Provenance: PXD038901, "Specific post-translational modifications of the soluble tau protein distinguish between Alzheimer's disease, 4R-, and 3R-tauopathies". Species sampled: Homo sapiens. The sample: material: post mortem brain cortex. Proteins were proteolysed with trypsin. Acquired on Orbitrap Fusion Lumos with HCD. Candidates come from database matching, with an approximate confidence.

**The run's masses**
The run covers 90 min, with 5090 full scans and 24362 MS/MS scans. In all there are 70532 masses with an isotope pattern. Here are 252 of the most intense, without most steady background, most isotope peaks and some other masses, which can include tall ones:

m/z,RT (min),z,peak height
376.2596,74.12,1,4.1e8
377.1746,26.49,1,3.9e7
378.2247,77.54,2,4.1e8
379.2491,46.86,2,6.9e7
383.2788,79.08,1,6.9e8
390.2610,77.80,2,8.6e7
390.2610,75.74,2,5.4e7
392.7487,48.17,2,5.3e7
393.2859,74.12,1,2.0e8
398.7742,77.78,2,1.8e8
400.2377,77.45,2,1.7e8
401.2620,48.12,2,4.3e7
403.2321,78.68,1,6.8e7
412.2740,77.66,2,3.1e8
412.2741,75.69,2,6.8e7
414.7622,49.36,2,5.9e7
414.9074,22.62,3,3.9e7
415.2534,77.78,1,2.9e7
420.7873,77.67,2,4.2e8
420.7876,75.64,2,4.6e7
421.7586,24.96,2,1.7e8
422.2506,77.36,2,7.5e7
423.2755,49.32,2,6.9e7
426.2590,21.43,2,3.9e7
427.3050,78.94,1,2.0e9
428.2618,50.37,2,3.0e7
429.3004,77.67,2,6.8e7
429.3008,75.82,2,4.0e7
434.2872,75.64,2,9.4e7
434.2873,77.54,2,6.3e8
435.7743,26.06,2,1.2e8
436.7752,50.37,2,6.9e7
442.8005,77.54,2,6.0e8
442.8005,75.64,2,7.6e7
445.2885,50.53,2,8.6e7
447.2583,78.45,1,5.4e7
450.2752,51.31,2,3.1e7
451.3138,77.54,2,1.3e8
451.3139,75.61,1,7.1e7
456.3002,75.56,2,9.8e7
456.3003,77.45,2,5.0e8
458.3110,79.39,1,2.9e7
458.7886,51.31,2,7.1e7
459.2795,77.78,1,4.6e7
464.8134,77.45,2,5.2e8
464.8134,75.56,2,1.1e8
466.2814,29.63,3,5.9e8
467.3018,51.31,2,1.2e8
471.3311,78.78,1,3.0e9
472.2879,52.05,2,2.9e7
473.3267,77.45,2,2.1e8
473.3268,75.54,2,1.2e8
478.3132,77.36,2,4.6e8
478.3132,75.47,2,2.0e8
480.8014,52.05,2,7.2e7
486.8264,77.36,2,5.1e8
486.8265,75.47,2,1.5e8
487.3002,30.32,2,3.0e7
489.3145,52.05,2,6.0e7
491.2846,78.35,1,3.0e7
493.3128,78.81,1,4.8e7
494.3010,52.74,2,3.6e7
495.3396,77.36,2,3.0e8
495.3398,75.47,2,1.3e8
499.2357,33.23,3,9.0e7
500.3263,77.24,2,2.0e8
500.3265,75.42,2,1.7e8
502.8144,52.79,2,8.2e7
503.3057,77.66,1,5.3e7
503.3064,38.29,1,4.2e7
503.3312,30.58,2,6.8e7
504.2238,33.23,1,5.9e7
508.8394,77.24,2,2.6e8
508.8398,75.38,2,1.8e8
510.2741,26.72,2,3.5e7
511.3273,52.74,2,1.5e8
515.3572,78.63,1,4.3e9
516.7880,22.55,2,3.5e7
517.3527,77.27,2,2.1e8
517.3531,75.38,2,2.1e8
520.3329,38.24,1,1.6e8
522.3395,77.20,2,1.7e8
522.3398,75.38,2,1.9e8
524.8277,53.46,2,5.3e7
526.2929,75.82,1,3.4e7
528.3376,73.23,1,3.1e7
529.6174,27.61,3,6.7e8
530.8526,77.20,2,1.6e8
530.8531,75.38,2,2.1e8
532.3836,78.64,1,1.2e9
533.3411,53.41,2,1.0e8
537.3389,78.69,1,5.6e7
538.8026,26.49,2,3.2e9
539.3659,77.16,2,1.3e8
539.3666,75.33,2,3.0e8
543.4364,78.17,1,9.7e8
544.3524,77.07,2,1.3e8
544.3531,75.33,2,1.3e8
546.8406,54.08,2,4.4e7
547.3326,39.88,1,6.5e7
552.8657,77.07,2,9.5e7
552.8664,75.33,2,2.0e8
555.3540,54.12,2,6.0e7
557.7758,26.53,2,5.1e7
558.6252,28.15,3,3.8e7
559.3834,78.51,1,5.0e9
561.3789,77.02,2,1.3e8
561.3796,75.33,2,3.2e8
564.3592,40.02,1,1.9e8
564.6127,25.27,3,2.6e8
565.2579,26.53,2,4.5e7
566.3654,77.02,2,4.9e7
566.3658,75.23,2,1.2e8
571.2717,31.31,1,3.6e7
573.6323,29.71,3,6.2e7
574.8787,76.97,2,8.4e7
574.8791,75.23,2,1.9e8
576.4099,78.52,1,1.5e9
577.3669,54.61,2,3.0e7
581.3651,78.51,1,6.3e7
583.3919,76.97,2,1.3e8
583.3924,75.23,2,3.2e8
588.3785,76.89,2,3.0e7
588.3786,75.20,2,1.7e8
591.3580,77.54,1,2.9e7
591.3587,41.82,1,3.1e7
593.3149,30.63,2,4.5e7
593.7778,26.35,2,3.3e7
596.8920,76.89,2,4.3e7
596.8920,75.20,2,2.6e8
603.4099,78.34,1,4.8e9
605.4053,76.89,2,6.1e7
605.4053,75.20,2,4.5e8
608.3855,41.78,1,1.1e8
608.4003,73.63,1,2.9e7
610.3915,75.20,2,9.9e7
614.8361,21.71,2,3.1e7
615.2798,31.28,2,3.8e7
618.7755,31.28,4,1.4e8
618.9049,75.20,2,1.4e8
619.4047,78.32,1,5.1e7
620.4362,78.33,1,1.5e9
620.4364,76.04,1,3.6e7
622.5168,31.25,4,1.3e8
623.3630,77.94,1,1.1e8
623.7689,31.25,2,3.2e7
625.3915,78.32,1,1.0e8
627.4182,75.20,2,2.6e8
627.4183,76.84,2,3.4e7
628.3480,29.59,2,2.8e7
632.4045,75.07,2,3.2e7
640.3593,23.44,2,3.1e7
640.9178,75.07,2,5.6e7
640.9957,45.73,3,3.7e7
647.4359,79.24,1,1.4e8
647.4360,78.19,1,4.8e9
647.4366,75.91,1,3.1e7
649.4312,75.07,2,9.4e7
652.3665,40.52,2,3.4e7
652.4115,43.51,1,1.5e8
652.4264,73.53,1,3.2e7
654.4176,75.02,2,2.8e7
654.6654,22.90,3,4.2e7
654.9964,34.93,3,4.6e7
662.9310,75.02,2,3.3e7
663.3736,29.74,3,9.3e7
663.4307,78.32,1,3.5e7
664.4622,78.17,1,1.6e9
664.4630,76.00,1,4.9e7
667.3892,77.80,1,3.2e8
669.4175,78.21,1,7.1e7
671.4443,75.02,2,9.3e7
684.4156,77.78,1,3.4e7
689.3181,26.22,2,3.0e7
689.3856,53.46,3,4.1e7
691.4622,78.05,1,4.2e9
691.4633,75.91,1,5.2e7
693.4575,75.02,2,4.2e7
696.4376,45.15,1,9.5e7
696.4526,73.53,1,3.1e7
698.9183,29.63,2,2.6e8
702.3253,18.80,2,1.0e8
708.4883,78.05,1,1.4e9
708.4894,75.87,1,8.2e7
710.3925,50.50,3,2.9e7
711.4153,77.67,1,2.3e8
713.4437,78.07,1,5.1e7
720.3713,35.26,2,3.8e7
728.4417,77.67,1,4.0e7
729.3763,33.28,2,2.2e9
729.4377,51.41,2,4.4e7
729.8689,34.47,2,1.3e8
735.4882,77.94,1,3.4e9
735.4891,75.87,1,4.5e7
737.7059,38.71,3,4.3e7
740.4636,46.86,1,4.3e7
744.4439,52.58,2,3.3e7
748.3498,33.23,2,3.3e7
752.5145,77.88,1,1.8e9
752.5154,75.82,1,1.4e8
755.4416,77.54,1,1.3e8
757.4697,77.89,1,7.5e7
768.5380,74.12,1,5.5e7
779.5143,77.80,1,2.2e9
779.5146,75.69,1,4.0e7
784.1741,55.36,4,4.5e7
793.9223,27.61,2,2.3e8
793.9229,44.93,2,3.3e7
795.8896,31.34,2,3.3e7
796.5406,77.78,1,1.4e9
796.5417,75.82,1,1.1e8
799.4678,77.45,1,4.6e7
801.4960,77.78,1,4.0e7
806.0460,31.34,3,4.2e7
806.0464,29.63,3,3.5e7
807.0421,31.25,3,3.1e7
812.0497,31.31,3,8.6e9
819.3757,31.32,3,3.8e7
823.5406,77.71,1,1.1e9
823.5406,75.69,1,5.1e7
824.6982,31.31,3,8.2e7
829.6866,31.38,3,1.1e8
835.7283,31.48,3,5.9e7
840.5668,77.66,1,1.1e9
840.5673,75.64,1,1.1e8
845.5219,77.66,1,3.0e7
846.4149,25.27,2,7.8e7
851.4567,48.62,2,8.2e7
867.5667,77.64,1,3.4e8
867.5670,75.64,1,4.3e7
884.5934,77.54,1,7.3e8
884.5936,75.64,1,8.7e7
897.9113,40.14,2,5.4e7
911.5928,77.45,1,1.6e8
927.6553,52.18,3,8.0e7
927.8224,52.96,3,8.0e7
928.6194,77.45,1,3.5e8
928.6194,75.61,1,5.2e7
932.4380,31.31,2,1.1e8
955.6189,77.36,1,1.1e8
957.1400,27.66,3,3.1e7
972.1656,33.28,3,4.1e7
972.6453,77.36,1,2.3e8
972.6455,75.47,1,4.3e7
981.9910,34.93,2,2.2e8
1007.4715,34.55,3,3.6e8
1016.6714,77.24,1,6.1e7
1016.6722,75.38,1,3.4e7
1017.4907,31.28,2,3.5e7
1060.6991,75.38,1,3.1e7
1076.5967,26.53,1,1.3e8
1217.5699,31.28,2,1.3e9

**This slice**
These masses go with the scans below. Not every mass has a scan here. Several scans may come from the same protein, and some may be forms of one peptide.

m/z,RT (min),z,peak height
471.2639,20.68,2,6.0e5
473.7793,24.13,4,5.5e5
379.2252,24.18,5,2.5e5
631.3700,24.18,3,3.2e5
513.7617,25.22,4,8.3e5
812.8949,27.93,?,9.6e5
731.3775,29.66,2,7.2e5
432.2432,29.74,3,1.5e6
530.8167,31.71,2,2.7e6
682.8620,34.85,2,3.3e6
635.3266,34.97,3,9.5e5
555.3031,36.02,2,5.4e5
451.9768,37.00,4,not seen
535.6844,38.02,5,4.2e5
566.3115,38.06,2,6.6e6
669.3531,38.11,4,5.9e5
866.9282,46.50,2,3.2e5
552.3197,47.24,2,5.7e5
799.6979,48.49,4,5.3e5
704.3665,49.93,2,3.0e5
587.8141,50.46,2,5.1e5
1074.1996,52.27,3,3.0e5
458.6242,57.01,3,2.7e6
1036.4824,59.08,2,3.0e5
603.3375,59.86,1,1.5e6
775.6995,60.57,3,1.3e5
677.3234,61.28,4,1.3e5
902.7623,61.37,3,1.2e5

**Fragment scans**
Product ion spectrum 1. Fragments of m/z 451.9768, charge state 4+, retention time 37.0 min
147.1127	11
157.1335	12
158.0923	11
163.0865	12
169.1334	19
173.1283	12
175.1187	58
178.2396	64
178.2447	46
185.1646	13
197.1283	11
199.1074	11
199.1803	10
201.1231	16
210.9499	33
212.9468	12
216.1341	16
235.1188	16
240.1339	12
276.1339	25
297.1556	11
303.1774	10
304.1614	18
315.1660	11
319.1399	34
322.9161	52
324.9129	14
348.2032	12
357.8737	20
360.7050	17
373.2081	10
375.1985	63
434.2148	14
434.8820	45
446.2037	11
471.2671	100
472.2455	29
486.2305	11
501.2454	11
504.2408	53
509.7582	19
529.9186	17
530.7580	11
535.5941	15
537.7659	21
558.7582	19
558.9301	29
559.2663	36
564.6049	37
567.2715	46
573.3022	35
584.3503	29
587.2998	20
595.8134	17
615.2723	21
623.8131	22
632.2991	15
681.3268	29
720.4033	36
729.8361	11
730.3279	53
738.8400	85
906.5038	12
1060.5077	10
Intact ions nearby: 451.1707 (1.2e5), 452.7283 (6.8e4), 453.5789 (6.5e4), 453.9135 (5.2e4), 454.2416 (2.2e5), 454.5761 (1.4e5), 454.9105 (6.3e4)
Ion assignments: 175.1187 [y1]; 304.1614 [y2]; 375.1985 [y3]; 504.2408 [y4]; 632.2991 [y5]; 509.7582 [y8++]; 567.2715 [y9++]; 623.8131 [y10++]; 681.3268 [y11++]; 738.8400 [y12++]; 535.5941 [y13+++]; 564.6049 [y14+++]; 201.1231 [b2]; 559.2663 [b5]; 472.2455 [b8++]; 315.1660 [b8+++]; 537.7659 [b9++]; 587.2998 [b10++]; 501.2454 [b13+++]; 158.0923 [y1-NH3]; 486.2305 [y4-H2O]; 615.2723 [y5-NH3]; 558.7582 [y9-NH3++]; 729.8361 [y12-H2O++]; 730.3279 [y12-NH3++]; 173.1283 [a2]; 216.1341 [internal-SK]
Peptide call: LSKDDIDRMVQEAER
Confidence in the match: secure
Alternative assignments: -
Source protein: Heat shock-related 70 kDa protein 2 (HSPA2, P54652)

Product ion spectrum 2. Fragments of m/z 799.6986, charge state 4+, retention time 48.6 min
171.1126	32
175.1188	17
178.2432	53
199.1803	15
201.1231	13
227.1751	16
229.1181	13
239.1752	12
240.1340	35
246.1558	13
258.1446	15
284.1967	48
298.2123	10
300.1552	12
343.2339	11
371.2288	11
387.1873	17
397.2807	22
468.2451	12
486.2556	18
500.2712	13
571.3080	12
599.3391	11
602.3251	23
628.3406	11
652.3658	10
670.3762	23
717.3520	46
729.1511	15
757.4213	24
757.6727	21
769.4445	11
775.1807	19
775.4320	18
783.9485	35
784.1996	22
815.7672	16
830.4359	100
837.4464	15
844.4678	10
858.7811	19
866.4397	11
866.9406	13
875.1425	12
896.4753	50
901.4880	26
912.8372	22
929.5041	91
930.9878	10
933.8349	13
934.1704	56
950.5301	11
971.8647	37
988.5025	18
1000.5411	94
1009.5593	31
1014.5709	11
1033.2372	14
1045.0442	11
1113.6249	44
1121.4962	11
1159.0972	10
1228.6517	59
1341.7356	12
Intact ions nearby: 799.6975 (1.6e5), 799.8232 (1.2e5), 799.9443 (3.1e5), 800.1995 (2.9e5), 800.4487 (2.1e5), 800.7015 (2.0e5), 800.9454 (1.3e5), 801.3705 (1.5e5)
Ion assignments: 844.4678 [y7]; 901.4880 [y8]; 1014.5709 [y9]; 866.4397 [y15++]; 933.8349 [y24+++]; 171.1126 [b2]; 284.1967 [b3]; 397.2807 [b4]; 950.5301 [b25+++]; 258.1446 [y2-H2O]; 866.9406 [y15++ isotope]
Peptide call: VALLLLEKEVLDKNDM(ox)VELLGPRPFAEK
Confidence in the match: probable
Alternative assignments: -
Source protein: Mitochondrial inner membrane m-AAA protease component AFG3L2 (AFG3L2, Q9Y4W6)

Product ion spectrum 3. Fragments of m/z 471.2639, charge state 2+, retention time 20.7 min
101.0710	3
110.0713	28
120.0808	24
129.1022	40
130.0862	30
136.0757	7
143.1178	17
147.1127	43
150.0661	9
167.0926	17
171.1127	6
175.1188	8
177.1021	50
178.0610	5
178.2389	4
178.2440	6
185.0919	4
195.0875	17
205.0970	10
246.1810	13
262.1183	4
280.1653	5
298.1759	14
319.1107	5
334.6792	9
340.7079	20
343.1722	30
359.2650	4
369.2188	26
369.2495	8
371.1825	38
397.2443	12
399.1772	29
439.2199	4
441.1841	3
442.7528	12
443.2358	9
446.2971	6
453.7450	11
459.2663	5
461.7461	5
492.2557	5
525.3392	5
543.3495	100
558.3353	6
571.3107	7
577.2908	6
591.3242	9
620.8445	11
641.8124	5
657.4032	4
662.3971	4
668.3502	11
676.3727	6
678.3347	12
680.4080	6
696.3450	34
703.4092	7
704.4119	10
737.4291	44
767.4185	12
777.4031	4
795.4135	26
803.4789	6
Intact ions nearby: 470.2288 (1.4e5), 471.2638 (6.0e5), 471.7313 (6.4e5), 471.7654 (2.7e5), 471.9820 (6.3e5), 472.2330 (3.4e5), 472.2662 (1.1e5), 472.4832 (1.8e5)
Ion assignments: 147.1127 [y1]; 246.1810 [y2]; 359.2650 [y3]; 446.2971 [y4]; 543.3495 [y5]; 680.4080 [y6]; 340.7079 [y6++]; 737.4291 [y7]; 369.2188 [y7++]; 442.7528 [y8++]; 205.0970 [b2]; 262.1183 [b3]; 399.1772 [b4]; 696.3450 [b7]; 795.4135 [b8]; 129.1022 [y1-H2O]; 130.0862 [y1-NH3]; 525.3392 [y5-H2O]; 662.3971 [y6-H2O]; 678.3347 [b7-H2O]; 777.4031 [b8-H2O]; 177.1021 [a2]; 371.1825 [a4]; 668.3502 [a7]; 767.4185 [a8]; 167.0926 [internal-GH-CO]; 185.0919 [internal-PS]; 195.0875 [internal-GH]; 280.1653 [internal-PSL-H2O]; 298.1759 [internal-PSL]; 397.2443 [internal-PSLV]; 110.0713 [Imm-H]; 120.0808 [Imm-F]
Peptide call: GFGHPSLVK
Confidence in the match: secure
Alternative assignments: -
Source protein: Kynurenine--oxoglutarate transaminase 3 (KYAT3, Q6YP21)

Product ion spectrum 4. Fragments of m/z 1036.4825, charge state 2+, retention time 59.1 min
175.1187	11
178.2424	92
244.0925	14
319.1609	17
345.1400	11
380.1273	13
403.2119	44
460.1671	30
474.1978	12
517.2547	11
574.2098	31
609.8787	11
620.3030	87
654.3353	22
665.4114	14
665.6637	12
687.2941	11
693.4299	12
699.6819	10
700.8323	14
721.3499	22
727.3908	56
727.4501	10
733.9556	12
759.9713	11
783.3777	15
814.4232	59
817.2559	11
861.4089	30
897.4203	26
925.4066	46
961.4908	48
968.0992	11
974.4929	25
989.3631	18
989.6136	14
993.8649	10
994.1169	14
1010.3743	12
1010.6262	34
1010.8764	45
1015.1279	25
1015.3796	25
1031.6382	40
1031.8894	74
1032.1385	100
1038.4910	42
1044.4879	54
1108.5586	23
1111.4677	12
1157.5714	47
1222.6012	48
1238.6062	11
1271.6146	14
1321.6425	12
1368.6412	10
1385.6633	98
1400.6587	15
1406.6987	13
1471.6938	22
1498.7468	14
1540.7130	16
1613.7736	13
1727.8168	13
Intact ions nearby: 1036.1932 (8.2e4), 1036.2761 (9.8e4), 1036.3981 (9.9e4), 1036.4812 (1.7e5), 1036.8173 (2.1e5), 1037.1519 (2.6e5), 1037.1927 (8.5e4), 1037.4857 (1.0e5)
Ion assignments: 175.1187 [y1]; 403.2119 [y3]; 517.2547 [y4]; 727.3908 [y6]; 814.4232 [y7]; 961.4908 [y8]; 1108.5586 [y9]; 1222.6012 [y10]; 1385.6633 [y11]; 1498.7468 [y12]; 1613.7736 [y13]; 1727.8168 [y14]; 345.1400 [b3]; 574.2098 [b5]; 687.2941 [b6]; 1111.4677 [b9]; 1368.6412 [y11-NH3]; 460.1671 [internal-TEND]
Peptide call: (carb)-ATENDIYNFFSPLNPMR
Confidence in the match: favoured
Alternative assignments: -
Source protein: Heterogeneous nuclear ribonucleoprotein H2 (HNRNPH2, P55795), if the peptide is right

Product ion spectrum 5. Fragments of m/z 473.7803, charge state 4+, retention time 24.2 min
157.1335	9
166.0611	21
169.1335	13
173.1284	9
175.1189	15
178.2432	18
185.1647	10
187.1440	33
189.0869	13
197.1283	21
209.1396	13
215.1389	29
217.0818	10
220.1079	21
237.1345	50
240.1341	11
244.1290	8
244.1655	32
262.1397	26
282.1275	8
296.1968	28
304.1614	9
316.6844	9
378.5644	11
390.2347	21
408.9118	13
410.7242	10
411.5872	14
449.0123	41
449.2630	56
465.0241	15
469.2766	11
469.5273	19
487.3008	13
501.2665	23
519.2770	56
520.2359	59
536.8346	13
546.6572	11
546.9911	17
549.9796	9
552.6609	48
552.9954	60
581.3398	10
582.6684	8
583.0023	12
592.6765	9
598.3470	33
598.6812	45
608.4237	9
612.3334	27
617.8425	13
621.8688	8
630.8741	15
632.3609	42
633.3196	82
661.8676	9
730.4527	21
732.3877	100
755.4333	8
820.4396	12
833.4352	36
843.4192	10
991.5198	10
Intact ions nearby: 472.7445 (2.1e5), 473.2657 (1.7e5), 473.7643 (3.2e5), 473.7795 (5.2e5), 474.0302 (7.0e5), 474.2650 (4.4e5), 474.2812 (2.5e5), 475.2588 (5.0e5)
Ion assignments: 262.1397 [y2]; 390.2347 [y3]; 519.2770 [y4]; 632.3609 [y5]; 316.6844 [y5++]; 820.4396 [y7]; 410.7242 [y7++]; 552.6609 [y14+++]; 598.3470 [y15+++]; 449.0123 [y15++++]; 237.1345 [b2]; 536.8346 [b9++]; 630.8741 [b11++]; 582.6684 [b15+++]; 244.1290 [y2-H2O]; 501.2665 [y4-H2O]; 621.8688 [b11-H2O++]; 209.1396 [a2]; 469.2766 [precursor-H2O++++]; 469.5273 [precursor-NH3++++]; 449.2630 [y15++++ isotope]; 552.9954 [y14+++ isotope]; 583.0023 [b15+++ isotope]; 598.6812 [y15+++ isotope]
Peptide call: VHLRPLKLDSTLEKDK
Confidence in the match: secure
Alternative assignments: -
Source protein: Mitochondrial inner membrane m-AAA protease component AFG3L2 (AFG3L2, Q9Y4W6)

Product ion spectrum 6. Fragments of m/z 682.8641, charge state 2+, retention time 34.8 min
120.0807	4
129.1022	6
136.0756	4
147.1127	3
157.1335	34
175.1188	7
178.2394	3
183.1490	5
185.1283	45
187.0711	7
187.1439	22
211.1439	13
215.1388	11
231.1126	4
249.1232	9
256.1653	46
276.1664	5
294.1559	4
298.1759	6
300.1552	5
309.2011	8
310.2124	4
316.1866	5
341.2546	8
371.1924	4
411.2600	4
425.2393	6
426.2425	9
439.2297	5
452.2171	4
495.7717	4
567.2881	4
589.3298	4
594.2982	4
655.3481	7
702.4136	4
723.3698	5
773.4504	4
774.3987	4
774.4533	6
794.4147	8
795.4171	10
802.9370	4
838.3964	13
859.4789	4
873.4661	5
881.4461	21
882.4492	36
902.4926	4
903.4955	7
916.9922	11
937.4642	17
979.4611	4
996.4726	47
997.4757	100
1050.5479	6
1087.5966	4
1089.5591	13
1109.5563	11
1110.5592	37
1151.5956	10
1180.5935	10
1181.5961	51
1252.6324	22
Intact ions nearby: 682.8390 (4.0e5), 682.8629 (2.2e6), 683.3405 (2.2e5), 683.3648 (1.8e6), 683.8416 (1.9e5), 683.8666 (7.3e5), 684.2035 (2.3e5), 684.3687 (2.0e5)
Ion assignments: 175.1188 [y1]; 276.1664 [y2]; 439.2297 [y3]; 567.2881 [y4]; 794.4147 [y6]; 881.4461 [y7]; 996.4726 [y8]; 1109.5563 [y9]; 1180.5935 [y10]; 185.1283 [b2]; 256.1653 [b3]; 1089.5591 [b10]; 157.1335 [a2]; 300.1552 [internal-AID]; 371.1924 [internal-AAID]; 136.0756 [Imm-Y]
Peptide call: IAAIDSLNQYTR
Confidence in the match: secure
Alternative assignments: -
Source protein: Kynurenine--oxoglutarate transaminase 3 (KYAT3, Q6YP21)
Probably mixed in: TLTIVDTGIGM(ox)TK (2+, m/z 683.37): 147.1127 [y1]; 215.1388 [b2]; 316.1866 [b3]; 452.2171 [y4]; 723.3698 [y7]; 838.3964 [y8]; 937.4642 [y9]; 1050.5479 [y10]; 1151.5956 [y11]

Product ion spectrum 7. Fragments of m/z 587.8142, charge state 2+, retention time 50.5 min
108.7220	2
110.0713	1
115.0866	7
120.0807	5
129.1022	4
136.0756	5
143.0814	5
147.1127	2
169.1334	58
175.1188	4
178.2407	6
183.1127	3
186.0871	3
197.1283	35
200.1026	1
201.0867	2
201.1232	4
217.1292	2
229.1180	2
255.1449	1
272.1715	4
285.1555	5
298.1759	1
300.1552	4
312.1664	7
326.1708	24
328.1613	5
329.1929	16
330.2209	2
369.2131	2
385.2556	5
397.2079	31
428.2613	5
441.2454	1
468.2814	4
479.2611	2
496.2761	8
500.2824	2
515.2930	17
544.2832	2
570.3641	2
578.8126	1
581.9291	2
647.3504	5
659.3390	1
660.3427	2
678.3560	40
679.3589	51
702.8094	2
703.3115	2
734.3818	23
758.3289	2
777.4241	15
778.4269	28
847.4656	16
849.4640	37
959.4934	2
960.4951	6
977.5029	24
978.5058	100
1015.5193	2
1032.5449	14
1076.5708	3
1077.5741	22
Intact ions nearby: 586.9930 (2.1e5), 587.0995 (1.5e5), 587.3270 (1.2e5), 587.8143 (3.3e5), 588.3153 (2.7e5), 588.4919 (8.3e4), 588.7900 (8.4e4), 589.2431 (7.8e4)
Ion assignments: 175.1188 [y1]; 272.1715 [y2]; 385.2556 [y3]; 500.2824 [y4]; 647.3504 [y5]; 734.3818 [y6]; 847.4656 [y7]; 1032.5449 [y9]; 143.0814 [b1]; 200.1026 [b2]; 328.1613 [b3]; 441.2454 [b4]; 255.1449 [y2-NH3]; 479.2611 [y8-H2O++]; 1015.5193 [y9-NH3]; 115.0866 [a1]; 578.8126 [precursor-H2O++]; 120.0807 [Imm-F]
Peptide call: (carb)-VGQISFDLPR
Confidence in the match: uncertain
Alternative assignments: -
Source protein: Mitochondrial inner membrane m-AAA protease component AFG3L2 (AFG3L2, Q9Y4W6), if the peptide is right

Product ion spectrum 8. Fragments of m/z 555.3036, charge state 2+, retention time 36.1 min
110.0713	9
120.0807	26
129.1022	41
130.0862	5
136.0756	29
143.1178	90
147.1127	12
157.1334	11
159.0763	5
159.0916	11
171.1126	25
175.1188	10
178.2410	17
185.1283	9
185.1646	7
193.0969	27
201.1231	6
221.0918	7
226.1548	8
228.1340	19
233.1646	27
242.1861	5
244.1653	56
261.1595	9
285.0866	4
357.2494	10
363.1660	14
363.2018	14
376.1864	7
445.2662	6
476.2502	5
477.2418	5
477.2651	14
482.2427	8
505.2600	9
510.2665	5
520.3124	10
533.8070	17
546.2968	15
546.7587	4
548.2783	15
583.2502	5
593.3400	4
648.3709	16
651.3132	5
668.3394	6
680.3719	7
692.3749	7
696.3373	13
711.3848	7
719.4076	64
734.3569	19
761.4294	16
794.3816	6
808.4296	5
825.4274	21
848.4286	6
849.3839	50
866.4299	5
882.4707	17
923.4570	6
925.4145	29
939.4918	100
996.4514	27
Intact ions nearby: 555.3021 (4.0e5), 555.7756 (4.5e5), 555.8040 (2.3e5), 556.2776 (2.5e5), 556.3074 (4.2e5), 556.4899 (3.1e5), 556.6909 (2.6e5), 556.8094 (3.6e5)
Ion assignments: 147.1127 [y1]; 244.1653 [y2]; 357.2494 [y3]; 520.3124 [y4]; 648.3709 [y5]; 719.4076 [y6]; 882.4707 [y7]; 939.4918 [y8]; 171.1126 [b2]; 228.1340 [b3]; 129.1022 [y1-H2O]; 130.0862 [y1-NH3]; 226.1548 [y2-H2O]; 848.4286 [b8-H2O]; 143.1178 [a2]; 546.2968 [precursor-H2O++]; 193.0969 [internal-GY-CO]; 221.0918 [internal-GY]; 363.1660 [internal-YAQ]; 476.2502 [internal-AQYL]; 136.0756 [Imm-Y]
Peptide call: GLGYAQYLPK
Confidence in the match: secure
Alternative assignments: -
Source protein: Mitochondrial inner membrane m-AAA protease component AFG3L2 (AFG3L2, Q9Y4W6)
Probably mixed in: LFDWANTSR (2+, m/z 555.27): 175.1188 [y1]; 261.1595 [b2]; 376.1864 [b3]; 477.2418 [y4]; 548.2783 [y5]; 734.3569 [y6]; 849.3839 [y7]; 996.4514 [y8]

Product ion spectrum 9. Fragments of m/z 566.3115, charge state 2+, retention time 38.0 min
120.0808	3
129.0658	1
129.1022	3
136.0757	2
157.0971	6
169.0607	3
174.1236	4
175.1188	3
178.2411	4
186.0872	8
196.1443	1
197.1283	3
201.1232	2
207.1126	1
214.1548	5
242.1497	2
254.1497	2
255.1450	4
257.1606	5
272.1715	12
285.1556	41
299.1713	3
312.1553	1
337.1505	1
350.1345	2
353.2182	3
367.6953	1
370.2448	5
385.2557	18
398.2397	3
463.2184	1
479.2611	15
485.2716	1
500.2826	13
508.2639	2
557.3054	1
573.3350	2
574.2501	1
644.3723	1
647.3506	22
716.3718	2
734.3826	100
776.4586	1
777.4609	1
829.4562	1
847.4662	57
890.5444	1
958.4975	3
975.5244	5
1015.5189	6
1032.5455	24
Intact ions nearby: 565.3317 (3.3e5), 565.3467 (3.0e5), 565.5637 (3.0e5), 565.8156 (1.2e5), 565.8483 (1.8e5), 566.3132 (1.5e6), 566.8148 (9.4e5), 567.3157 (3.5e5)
Ion assignments: 175.1188 [y1]; 272.1715 [y2]; 385.2557 [y3]; 500.2826 [y4]; 647.3506 [y5]; 734.3826 [y6]; 367.6953 [y6++]; 847.4662 [y7]; 975.5244 [y8]; 1032.5455 [y9]; 157.0971 [b2]; 285.1556 [b3]; 398.2397 [b4]; 485.2716 [b5]; 255.1450 [y2-NH3]; 716.3718 [y6-H2O]; 829.4562 [y7-H2O]; 958.4975 [y8-NH3]; 479.2611 [y8-H2O++]; 1015.5189 [y9-NH3]; 508.2639 [y9-NH3++]; 129.1022 [a2]; 257.1606 [a3]; 370.2448 [a4]; 557.3054 [precursor-H2O++]; 186.0872 [internal-GQ]; 201.1232 [internal-IS]; 214.1548 [internal-QI-CO]; 242.1497 [internal-QI]; 299.1713 [internal-GQI]; 350.1345 [internal-SFD]; 463.2184 [internal-ISFD]; 120.0808 [Imm-F]
Peptide call: VGQISFDLPR
Confidence in the match: secure
Alternative assignments: -
Source protein: Mitochondrial inner membrane m-AAA protease component AFG3L2 (AFG3L2, Q9Y4W6)

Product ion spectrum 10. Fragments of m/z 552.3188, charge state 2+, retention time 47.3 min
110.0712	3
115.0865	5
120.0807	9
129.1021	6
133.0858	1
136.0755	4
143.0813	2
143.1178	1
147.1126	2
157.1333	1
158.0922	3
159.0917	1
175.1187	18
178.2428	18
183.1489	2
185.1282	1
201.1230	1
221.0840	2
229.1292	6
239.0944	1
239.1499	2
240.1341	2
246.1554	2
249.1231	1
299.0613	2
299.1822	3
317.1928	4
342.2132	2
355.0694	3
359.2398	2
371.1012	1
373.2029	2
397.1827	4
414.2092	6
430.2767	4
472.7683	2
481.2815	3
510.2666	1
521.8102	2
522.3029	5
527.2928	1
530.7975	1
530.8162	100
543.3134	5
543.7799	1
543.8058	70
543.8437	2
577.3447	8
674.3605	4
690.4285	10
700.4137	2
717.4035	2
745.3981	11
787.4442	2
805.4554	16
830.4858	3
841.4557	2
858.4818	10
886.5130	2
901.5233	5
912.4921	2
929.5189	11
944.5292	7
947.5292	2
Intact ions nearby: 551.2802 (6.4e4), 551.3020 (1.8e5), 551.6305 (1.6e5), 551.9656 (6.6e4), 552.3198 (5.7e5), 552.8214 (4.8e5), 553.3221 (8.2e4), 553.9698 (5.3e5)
Ion assignments: 175.1187 [y1]; 246.1554 [y2]; 359.2398 [y3]; 430.2767 [y4]; 577.3447 [y5]; 690.4285 [y6]; 805.4554 [y7]; 481.2815 [y8++]; 143.0813 [b1]; 299.1822 [b2]; 414.2092 [b3]; 527.2928 [b4]; 674.3605 [b5]; 745.3981 [b6]; 373.2029 [b6++]; 858.4818 [b7]; 929.5189 [b8]; 158.0922 [y1-NH3]; 229.1292 [y2-NH3]; 342.2132 [y3-NH3]; 787.4442 [y7-H2O]; 944.5292 [y8-NH3]; 472.7683 [y8-NH3++]; 397.1827 [b3-NH3]; 510.2666 [b4-NH3]; 841.4557 [b7-NH3]; 912.4921 [b8-NH3]; 115.0865 [a1]; 717.4035 [a6]; 830.4858 [a7]; 901.5233 [a8]; 543.3134 [precursor-H2O++]; 543.8058 [precursor-NH3++]; 157.1333 [internal-AL-CO]; 185.1282 [internal-AL]; 120.0807 [Imm-F]
Peptide call: (carb)-VRDLFALAR
Confidence in the match: probable
Alternative assignments: -
Source protein: Mitochondrial inner membrane m-AAA protease component AFG3L2 (AFG3L2, Q9Y4W6)

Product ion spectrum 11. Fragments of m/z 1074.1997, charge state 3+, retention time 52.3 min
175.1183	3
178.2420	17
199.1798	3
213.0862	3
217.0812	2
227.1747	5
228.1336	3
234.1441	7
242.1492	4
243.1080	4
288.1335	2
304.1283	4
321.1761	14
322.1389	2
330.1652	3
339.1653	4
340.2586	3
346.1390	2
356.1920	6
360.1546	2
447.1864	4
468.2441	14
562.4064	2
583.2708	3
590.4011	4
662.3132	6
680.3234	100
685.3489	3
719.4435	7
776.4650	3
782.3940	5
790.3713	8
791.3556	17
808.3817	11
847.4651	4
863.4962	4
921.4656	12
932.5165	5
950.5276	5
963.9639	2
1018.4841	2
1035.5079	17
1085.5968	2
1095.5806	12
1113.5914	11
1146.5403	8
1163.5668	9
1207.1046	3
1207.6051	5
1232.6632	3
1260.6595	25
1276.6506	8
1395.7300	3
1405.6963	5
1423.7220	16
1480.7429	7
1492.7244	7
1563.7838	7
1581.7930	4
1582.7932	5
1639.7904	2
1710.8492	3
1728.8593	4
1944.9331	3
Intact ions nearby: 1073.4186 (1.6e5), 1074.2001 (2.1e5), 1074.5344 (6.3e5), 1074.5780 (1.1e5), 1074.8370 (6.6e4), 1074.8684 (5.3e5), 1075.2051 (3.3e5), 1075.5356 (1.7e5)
Ion assignments: 234.1441 [y2]; 321.1761 [y3]; 468.2441 [y4]; 583.2708 [y5]; 680.3234 [y6]; 808.3817 [y7]; 921.4656 [y8]; 1035.5079 [y9]; 1163.5668 [y10]; 1276.6506 [y11]; 1405.6963 [y12]; 1492.7244 [y13]; 1639.7904 [y14]; 227.1747 [b2]; 340.2586 [b3]; 590.4011 [b5]; 719.4435 [b6]; 776.4650 [b7]; 863.4962 [b8]; 950.5276 [b9]; 1113.5914 [b10]; 1260.6595 [b11]; 1423.7220 [b12]; 1480.7429 [b13]; 1581.7930 [b14]; 1728.8593 [b15]; 1944.9331 [b17]; 1207.1046 [b21++]; 662.3132 [y6-H2O]; 790.3713 [y7-H2O]; 791.3556 [y7-NH3]; 1018.4841 [y9-NH3]; 1146.5403 [y10-NH3]; 932.5165 [b9-H2O]; 1095.5806 [b10-H2O]; 1563.7838 [b14-H2O]; 782.3940 [b14-H2O++]; 1710.8492 [b15-H2O]; 963.9639 [b17-H2O++]; 199.1798 [a2]; 562.4064 [a5]; 1085.5968 [a10]; 1232.6632 [a11]; 1395.7300 [a12]; 213.0862 [internal-PD]; 217.0812 [internal-SE]; 228.1336 [internal-NL]; 242.1492 [internal-LQ]; 243.1080 [internal-QN]; 304.1283 [internal-YGT-H2O]; 322.1389 [internal-YGT]; 330.1652 [internal-SEL]; 356.1920 [internal-LQN]; 360.1546 [internal-PDF]; 447.1864 [internal-PDFS]; 1207.6051 [b21++ isotope]; 1582.7932 [b14 isotope]
Peptide call: ILILHEGSSYFYGTFSELQNLQPDFSSK
Confidence in the match: secure
Alternative assignments: -
Source protein: Cystic fibrosis transmembrane conductance regulator (CFTR, P13569)

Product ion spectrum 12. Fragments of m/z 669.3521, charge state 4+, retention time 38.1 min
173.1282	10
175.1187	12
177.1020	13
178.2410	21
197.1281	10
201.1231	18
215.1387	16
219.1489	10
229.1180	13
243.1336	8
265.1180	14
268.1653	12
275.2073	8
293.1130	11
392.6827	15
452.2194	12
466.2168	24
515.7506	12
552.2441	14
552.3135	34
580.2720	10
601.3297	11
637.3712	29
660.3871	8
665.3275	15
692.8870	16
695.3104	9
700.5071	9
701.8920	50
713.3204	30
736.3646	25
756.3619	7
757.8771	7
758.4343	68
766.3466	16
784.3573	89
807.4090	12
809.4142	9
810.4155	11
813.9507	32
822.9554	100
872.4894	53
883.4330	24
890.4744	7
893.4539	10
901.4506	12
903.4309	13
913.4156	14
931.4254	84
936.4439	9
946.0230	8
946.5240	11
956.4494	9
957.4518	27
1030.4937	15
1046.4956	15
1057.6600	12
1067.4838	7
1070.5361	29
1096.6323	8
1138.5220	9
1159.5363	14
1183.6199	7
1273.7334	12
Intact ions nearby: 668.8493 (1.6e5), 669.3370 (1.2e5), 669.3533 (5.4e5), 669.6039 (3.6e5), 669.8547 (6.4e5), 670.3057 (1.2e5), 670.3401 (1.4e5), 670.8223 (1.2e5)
Ion assignments: 275.2073 [y2]; 700.5071 [y6]; 1057.6600 [y9]; 1273.7334 [y11]; 637.3712 [y11++]; 701.8920 [y12++]; 758.4343 [y13++]; 822.9554 [y14++]; 872.4894 [y15++]; 946.0230 [y16++]; 713.3204 [b7]; 784.3573 [b8]; 392.6827 [b8++]; 931.4254 [b9]; 466.2168 [b9++]; 1030.4937 [b10]; 515.7506 [b10++]; 1159.5363 [b11]; 580.2720 [b11++]; 692.8870 [y12-H2O++]; 813.9507 [y14-H2O++]; 695.3104 [b7-H2O]; 766.3466 [b8-H2O]; 913.4156 [b9-H2O]; 756.3619 [a8]; 903.4309 [a9]; 201.1231 [internal-VE-CO]; 215.1387 [internal-EL-CO]; 229.1180 [internal-VE]; 243.1336 [internal-EL]; 946.5240 [y16++ isotope]
Peptide call: EGRPSGEAFVELESEEEVKLALKK
Confidence in the match: probable
Alternative assignments: -
Source protein: Heterogeneous nuclear ribonucleoprotein H2 (HNRNPH2, P55795)

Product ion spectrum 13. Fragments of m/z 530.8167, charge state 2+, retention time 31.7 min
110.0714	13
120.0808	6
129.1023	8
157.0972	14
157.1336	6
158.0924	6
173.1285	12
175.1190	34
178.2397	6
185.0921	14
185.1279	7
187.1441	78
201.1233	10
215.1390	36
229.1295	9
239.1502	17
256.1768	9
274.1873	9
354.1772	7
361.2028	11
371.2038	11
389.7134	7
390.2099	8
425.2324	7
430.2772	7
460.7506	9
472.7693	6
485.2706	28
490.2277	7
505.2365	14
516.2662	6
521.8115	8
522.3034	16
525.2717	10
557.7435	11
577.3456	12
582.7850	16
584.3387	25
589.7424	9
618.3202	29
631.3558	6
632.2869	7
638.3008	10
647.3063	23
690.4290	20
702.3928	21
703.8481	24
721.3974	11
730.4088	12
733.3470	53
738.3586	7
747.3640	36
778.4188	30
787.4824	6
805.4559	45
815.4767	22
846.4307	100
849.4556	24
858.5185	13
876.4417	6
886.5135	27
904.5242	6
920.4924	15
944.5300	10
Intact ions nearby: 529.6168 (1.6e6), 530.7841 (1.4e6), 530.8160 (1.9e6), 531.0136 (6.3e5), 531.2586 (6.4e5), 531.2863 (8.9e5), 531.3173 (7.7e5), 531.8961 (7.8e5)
Against scan 10, this peptide measures about 43.00 Da lighter. Recurring here: scan 10's y1, y4, y5, y6 and y7. Moved by the same mass: that scan's b2 to 256.1768, b3 to 371.2038, b5 to 631.3558, b6 to 702.3928, b7 to 815.4767.
Ion assignments: 175.1190 [y1]; 430.2772 [y4]; 577.3456 [y5]; 690.4290 [y6]; 805.4559 [y7]; 256.1768 [b2]; 371.2038 [b3]; 631.3558 [b5]; 702.3928 [b6]; 815.4767 [b7]; 886.5135 [b8]; 158.0924 [y1-NH3]; 229.1295 [y2-NH3]; 944.5300 [y8-NH3]; 472.7693 [y8-NH3++]; 239.1502 [b2-NH3]; 354.1772 [b3-NH3]; 787.4824 [a7]; 858.5185 [a8]; 521.8115 [precursor-H2O++]; 522.3034 [precursor-NH3++]; 120.0808 [Imm-F]
Peptide call: VRDLFALAR
Confidence in the match: secure
Alternative assignments: -
Source protein: Mitochondrial inner membrane m-AAA protease component AFG3L2 (AFG3L2, Q9Y4W6)
Probably mixed in: TLLDIDNTR (2+, m/z 530.79): 215.1390 [b2]; 390.2099 [y3]; 505.2365 [y4]; 618.3202 [y5]; 733.3470 [y6]; 846.4307 [y7]

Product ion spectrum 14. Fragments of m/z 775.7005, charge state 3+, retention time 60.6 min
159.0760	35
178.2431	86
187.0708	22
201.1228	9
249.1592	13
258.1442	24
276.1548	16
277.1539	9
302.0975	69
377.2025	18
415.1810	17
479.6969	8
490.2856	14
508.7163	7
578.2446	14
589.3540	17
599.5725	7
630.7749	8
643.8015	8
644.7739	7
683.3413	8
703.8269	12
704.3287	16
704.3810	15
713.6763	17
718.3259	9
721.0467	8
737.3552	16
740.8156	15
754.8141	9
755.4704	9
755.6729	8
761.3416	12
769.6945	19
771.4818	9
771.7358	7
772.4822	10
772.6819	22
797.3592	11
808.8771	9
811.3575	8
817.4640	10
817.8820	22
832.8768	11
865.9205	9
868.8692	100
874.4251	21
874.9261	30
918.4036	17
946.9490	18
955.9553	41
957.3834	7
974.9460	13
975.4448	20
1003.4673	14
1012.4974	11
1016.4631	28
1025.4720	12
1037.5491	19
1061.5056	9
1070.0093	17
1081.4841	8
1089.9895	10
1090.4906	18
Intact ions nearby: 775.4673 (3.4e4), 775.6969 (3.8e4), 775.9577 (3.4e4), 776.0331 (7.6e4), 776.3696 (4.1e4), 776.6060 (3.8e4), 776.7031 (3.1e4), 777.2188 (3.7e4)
Ion assignments: 276.1548 [y2]; 377.2025 [y3]; 490.2856 [y4]; 589.3540 [y5]; 704.3810 [y6]; 817.4640 [y7]; 1037.5491 [y9]; 761.3416 [y13++]; 817.8820 [y14++]; 874.4251 [y15++]; 955.9553 [y16++]; 1012.4974 [y17++]; 1070.0093 [y18++]; 713.6763 [y18+++]; 737.3552 [y19+++]; 187.0708 [b2]; 302.0975 [b3]; 415.1810 [b4]; 578.2446 [b5]; 957.3834 [b8]; 258.1442 [y2-H2O]; 808.8771 [y14-H2O++]; 946.9490 [y16-H2O++]; 1061.5056 [y18-NH3++]; 159.0760 [a2]; 769.6945 [precursor-H2O+++]; 249.1592 [internal-LY-CO]; 277.1539 [internal-LY]; 874.9261 [y15++ isotope]
Peptide call: DADLYLLDSPFGYLDVLTEK with a calcium ion in place of two protons (+37.947 Da) (unlocalised)
Confidence in the match: probable
Alternative assignments: -
Source protein: Cystic fibrosis transmembrane conductance regulator (CFTR, P13569)

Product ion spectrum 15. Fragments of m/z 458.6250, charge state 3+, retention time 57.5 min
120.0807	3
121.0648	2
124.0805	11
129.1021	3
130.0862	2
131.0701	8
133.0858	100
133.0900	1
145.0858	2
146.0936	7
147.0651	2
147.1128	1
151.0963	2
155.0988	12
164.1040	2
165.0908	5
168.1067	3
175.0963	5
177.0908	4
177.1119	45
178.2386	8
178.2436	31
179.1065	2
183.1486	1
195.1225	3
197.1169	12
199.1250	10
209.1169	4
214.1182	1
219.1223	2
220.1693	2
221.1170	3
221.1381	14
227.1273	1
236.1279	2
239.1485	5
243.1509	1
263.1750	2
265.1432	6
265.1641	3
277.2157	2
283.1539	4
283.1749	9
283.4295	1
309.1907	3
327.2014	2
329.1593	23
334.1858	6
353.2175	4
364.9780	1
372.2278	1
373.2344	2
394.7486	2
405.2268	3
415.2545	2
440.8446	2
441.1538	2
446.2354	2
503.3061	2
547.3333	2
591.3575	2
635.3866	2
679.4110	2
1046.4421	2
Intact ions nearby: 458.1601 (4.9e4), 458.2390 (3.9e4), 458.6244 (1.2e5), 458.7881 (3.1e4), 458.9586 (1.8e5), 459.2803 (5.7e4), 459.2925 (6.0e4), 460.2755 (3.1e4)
Ion assignments: -
Peptide call: unknown

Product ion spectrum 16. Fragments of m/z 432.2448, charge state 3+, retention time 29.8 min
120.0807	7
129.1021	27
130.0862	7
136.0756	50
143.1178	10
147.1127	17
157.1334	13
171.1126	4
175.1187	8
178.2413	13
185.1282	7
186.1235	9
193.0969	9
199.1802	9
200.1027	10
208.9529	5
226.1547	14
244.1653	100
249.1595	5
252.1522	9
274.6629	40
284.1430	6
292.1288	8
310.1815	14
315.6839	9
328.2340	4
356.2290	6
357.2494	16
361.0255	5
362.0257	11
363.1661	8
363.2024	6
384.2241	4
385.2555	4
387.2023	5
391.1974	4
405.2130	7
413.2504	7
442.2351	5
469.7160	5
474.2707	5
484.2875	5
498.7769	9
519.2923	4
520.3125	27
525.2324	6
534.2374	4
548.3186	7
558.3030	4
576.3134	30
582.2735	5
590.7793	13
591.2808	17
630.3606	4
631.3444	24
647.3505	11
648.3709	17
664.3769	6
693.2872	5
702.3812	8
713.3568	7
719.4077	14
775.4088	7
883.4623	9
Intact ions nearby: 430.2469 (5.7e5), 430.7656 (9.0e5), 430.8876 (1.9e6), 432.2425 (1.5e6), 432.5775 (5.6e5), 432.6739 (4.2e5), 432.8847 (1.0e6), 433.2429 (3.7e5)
Relative to scan 8, this peptide measures about 185.12 Da heavier. Recurring here: scan 8's y1, y2, y3, y4, y5 and y6. Shifted by that mass: scan 8's b2 to 356.2290 (b4 here), b3 to 413.2504 (b5 here).
Ion assignments: 147.1127 [y1]; 244.1653 [y2]; 357.2494 [y3]; 520.3125 [y4]; 648.3709 [y5]; 719.4077 [y6]; 186.1235 [b2]; 356.2290 [b4]; 413.2504 [b5]; 576.3134 [b6]; 647.3505 [b7]; 775.4088 [b8]; 129.1021 [y1-H2O]; 130.0862 [y1-NH3]; 226.1547 [y2-H2O]; 631.3444 [y5-NH3]; 702.3812 [y6-NH3]; 558.3030 [b6-H2O]; 328.2340 [a4]; 385.2555 [a5]; 548.3186 [a6]; 143.1178 [internal-GL-CO]; 171.1126 [internal-GL]; 200.1027 [internal-AQ]; 292.1288 [internal-QY]; 363.1661 [internal-YAQ]; 391.1974 [internal-GLGY]; 405.2130 [internal-QYL]; 136.0756 [Imm-Y]
Peptide call: GKGLGYAQYLPK
Confidence in the match: secure
Alternative assignments: -
Source protein: Mitochondrial inner membrane m-AAA protease component AFG3L2 (AFG3L2, Q9Y4W6)

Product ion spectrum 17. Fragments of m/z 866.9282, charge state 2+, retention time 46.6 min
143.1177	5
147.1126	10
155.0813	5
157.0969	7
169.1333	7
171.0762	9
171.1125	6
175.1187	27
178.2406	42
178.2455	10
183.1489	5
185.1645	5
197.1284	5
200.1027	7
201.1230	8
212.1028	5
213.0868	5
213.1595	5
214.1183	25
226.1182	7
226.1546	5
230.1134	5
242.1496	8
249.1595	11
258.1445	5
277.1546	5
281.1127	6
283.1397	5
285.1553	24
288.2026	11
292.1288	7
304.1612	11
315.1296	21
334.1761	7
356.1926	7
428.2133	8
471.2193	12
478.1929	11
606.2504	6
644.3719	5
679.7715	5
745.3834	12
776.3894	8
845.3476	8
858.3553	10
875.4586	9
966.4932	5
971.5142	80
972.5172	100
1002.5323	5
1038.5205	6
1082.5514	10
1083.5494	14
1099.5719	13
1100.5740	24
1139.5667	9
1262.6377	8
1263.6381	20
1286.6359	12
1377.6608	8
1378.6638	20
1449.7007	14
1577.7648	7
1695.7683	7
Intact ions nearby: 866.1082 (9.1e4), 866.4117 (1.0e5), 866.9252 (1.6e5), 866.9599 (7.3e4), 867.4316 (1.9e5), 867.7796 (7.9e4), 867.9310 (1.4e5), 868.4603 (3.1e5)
Ion assignments: 175.1187 [y1]; 288.2026 [y2]; 644.3719 [y5]; 971.5142 [y8]; 1099.5719 [y9]; 1262.6377 [y10]; 1377.6608 [y11]; 157.0969 [b1]; 214.1183 [b2]; 285.1553 [b3]; 356.1926 [b4]; 471.2193 [b5]; 1082.5514 [y9-NH3]; 200.1027 [internal-GAA]; 315.1296 [internal-GAAD]; 478.1929 [internal-ADYQ]; 1083.5494 [y9-NH3 isotope]
Peptide call: (carb)-IGAADYQPTEQDILR
Confidence in the match: probable
Alternative assignments: -
Source protein: Guanine nucleotide-binding protein G(o) subunit alpha (GNAO1, P09471)

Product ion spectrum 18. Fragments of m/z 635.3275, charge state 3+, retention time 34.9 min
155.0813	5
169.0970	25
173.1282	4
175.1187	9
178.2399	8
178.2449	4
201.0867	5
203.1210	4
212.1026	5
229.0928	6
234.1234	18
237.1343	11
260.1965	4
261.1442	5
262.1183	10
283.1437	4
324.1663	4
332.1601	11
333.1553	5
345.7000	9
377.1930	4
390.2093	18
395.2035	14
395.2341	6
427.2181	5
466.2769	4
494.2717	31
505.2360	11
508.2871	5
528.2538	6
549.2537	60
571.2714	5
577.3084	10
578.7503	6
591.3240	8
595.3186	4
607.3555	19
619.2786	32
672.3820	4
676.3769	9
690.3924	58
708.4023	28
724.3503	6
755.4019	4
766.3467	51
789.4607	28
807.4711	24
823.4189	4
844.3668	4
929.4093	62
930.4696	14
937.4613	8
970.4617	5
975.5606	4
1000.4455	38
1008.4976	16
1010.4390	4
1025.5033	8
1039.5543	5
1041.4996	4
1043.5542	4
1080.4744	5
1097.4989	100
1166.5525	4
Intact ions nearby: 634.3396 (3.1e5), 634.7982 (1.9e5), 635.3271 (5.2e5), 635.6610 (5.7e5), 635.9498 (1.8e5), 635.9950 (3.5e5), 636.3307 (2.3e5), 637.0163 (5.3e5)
Ion assignments: 175.1187 [y1]; 390.2093 [y3]; 505.2360 [y4]; 619.2786 [y5]; 766.3467 [y6]; 929.4093 [y7]; 1000.4455 [y8]; 1097.4989 [y9]; 549.2537 [y9++]; 237.1343 [b2]; 324.1663 [b3]; 395.2035 [b4]; 494.2717 [b5]; 607.3555 [b6]; 708.4023 [b7]; 807.4711 [b8]; 975.5606 [b10]; 1080.4744 [y9-NH3]; 377.1930 [b4-H2O]; 690.3924 [b7-H2O]; 345.7000 [b7-H2O++]; 789.4607 [b8-H2O]; 395.2341 [b8-H2O++]; 466.2769 [a5]; 169.0970 [internal-PA]; 234.1234 [internal-FN-CO]; 262.1183 [internal-FN]; 332.1601 [internal-PAY]
Peptide call: VHSAVITVPAYFNDSQR
Confidence in the match: secure
Alternative assignments: -
Source protein: Heat shock-related 70 kDa protein 2 (HSPA2, P54652)

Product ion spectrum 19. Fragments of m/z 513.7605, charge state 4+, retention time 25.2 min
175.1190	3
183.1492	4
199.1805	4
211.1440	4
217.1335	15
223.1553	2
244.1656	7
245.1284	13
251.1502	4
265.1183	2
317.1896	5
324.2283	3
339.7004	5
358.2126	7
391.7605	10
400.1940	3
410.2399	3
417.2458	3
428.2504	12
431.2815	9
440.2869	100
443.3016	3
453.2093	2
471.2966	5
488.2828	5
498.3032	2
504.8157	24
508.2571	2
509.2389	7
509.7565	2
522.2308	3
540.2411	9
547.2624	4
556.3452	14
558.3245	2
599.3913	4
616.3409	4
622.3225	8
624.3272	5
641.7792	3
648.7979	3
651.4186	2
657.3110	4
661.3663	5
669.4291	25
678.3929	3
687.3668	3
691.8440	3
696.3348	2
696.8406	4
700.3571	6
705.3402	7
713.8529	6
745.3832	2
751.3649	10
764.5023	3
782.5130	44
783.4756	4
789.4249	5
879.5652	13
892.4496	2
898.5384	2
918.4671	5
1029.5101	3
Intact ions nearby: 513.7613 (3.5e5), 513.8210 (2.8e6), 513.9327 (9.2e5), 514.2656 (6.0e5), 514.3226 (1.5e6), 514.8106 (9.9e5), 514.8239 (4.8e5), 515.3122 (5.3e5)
Ion assignments: 175.1190 [y1]; 417.2458 [y3]; 488.2828 [y4]; 616.3409 [y5]; 745.3832 [y6]; 892.4496 [y7]; 1029.5101 [y8]; 700.3571 [y11++]; 251.1502 [b2]; 453.2093 [b4]; 540.2411 [b5]; 691.8440 [y11-NH3++]; 522.2308 [b5-H2O]; 223.1553 [a2]
Peptide call: HLSDSINQKHFEQAIER
Confidence in the match: probable
Alternative assignments: -
Source protein: Mitochondrial inner membrane m-AAA protease component AFG3L2 (AFG3L2, Q9Y4W6)
Probably mixed in: FPLLKPSPK (2+, m/z 513.82): 244.1656 [y2]; 245.1284 [b2]; 358.2126 [b3]; 428.2504 [y4]; 471.2966 [b4]; 556.3452 [y5]; 599.3913 [b5]; 669.4291 [y6]; 782.5130 [y7]; 783.4756 [b7]; 879.5652 [y8]

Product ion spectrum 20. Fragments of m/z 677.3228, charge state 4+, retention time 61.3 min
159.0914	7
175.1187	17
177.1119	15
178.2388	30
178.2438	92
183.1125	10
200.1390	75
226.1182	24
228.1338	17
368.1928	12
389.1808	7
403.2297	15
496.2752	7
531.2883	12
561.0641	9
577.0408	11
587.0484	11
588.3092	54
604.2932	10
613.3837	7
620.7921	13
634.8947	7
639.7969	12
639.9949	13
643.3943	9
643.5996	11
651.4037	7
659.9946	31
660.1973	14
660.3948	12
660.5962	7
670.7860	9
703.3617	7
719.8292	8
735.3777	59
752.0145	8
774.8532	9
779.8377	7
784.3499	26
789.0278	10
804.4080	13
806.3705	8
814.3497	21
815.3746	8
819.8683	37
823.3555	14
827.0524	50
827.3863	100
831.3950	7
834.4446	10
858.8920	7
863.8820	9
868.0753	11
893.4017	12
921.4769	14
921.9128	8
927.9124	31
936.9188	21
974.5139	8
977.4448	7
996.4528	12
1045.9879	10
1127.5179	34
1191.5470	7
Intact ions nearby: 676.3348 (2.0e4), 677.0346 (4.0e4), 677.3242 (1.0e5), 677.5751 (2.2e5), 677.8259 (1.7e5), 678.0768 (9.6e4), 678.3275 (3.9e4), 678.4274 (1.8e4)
Ion assignments: 175.1187 [y1]; 403.2297 [y3]; 531.2883 [y4]; 588.3092 [y5]; 735.3777 [y6]; 368.1928 [y6++]; 834.4446 [y7]; 921.4769 [y8]; 774.8532 [y13++]; 831.3950 [y14++]; 996.4528 [y17++]; 1045.9879 [y18++]; 1127.5179 [y19++]; 1191.5470 [y20++]; 228.1338 [b2]; 200.1390 [a2]; 389.1808 [internal-PQY]
Peptide call: NLPQYVSNELLEEAFSVFGQVER + a calcium ion in place of two protons (+37.947 Da) (site open)
Confidence in the match: probable
Alternative assignments: -
Source protein: Non-POU domain-containing octamer-binding protein (NONO, Q15233)

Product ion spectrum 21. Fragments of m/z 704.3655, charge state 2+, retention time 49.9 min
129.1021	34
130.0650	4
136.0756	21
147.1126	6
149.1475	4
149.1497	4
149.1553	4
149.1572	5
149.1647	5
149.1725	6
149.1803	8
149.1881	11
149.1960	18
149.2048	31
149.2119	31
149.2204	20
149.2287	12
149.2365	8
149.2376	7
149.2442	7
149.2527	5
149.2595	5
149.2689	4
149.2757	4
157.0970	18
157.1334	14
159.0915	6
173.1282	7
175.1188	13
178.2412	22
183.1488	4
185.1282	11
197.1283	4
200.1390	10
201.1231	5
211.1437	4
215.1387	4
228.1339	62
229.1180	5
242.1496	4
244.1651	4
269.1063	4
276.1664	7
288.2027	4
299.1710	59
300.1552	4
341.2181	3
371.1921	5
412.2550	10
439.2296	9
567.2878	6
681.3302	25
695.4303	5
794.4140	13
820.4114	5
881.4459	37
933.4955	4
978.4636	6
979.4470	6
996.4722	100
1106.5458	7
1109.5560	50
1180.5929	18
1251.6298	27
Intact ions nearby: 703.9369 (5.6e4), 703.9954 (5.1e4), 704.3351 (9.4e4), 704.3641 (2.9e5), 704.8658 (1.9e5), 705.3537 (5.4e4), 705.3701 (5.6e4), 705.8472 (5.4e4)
Relative to scan 6, this peptide measures about 43.00 Da heavier. The peaks in common include scan 6's y2, y3, y4, y6, y7, y8, y9 and y10. Shifted by that mass: scan 6's b2 to 228.1339, b3 to 299.1710.
Ion assignments: 175.1188 [y1]; 276.1664 [y2]; 439.2296 [y3]; 567.2878 [y4]; 681.3302 [y5]; 794.4140 [y6]; 881.4459 [y7]; 996.4722 [y8]; 1109.5560 [y9]; 1180.5929 [y10]; 1251.6298 [y11]; 157.0970 [b1]; 228.1339 [b2]; 299.1710 [b3]; 412.2550 [b4]; 978.4636 [y8-H2O]; 979.4470 [y8-NH3]; 129.1021 [a1]; 200.1390 [a2]; 157.1334 [internal-AI-CO]; 173.1282 [internal-SL-CO]; 185.1282 [internal-AI]; 201.1231 [internal-SL]; 229.1180 [internal-ID]; 300.1552 [internal-AID]; 371.1921 [internal-AAID]; 136.0756 [Imm-Y]
Peptide call: (carb)-IAAIDSLNQYTR
Confidence in the match: probable
Alternative assignments: -
Source protein: Kynurenine--oxoglutarate transaminase 3 (KYAT3, Q6YP21)

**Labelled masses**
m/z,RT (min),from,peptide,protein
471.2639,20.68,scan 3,GFGHPSLVK,KYAT3
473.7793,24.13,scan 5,VHLRPLKLDSTLEKDK,AFG3L2
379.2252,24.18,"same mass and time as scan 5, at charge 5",VHLRPLKLDSTLEKDK,AFG3L2
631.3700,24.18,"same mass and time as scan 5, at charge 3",VHLRPLKLDSTLEKDK,AFG3L2
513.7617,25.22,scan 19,HLSDSINQKHFEQAIER,AFG3L2
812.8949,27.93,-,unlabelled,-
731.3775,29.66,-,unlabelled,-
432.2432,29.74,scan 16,GKGLGYAQYLPK,AFG3L2
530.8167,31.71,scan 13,VRDLFALAR,AFG3L2
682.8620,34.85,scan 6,IAAIDSLNQYTR,KYAT3
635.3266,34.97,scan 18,VHSAVITVPAYFNDSQR,HSPA2
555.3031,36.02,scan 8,GLGYAQYLPK,AFG3L2
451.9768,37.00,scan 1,LSKDDIDRMVQEAER,HSPA2
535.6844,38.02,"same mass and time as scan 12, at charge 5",EGRPSGEAFVELESEEEVKLALKK,HNRNPH2
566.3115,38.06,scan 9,VGQISFDLPR,AFG3L2
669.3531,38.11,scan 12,EGRPSGEAFVELESEEEVKLALKK,HNRNPH2
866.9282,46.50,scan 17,(carb)-IGAADYQPTEQDILR,GNAO1
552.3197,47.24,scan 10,(carb)-VRDLFALAR,AFG3L2
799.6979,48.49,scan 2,VALLLLEKEVLDKNDM(ox)VELLGPRPFAEK,AFG3L2
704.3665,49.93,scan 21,(carb)-IAAIDSLNQYTR,KYAT3
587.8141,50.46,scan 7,(carb)-VGQISFDLPR (only a guess),"AFG3L2, if the peptide is right"
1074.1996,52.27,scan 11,ILILHEGSSYFYGTFSELQNLQPDFSSK,CFTR
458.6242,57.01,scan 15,unlabelled,-
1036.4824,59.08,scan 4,(carb)-ATENDIYNFFSPLNPMR (uncertain),"HNRNPH2, if the peptide is right"
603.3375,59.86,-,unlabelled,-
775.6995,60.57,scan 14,DADLYLLDSPFGYLDVLTEK with a calcium ion in place of two protons (+37.947 Da) (unlocalised),CFTR
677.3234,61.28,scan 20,NLPQYVSNELLEEAFSVFGQVER with a calcium ion in place of two protons (+37.947 Da) (unlocalised),NONO
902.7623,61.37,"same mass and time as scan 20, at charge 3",NLPQYVSNELLEEAFSVFGQVER + a calcium ion in place of two protons (+37.947 Da) (site open),NONO

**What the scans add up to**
- Scans 1 and 18: 2 peptides of Heat shock-related 70 kDa protein 2 (HSPA2, P54652). These scans cover residues 140-156 and 513-527 of its 639 residues.
- Scans 2, 5, 8, 9, 10, 13, 16 and 19: 7 peptides of Mitochondrial inner membrane m-AAA protease component AFG3L2 (AFG3L2, Q9Y4W6). These scans cover residues 389-397, 489-504, 535-551, 600-611, 670-679 and 726-753 of its 797 residues. Scan 7 may belong here too.
- Scans 3, 6 and 21: 2 peptides of Kynurenine--oxoglutarate transaminase 3 (KYAT3, Q6YP21). These scans cover residues 88-108 of its 454 residues.
- Scans 11 and 14: 2 peptides of Cystic fibrosis transmembrane conductance regulator (CFTR, P13569). These scans cover residues 565-584 and 616-643 of its 1480 residues.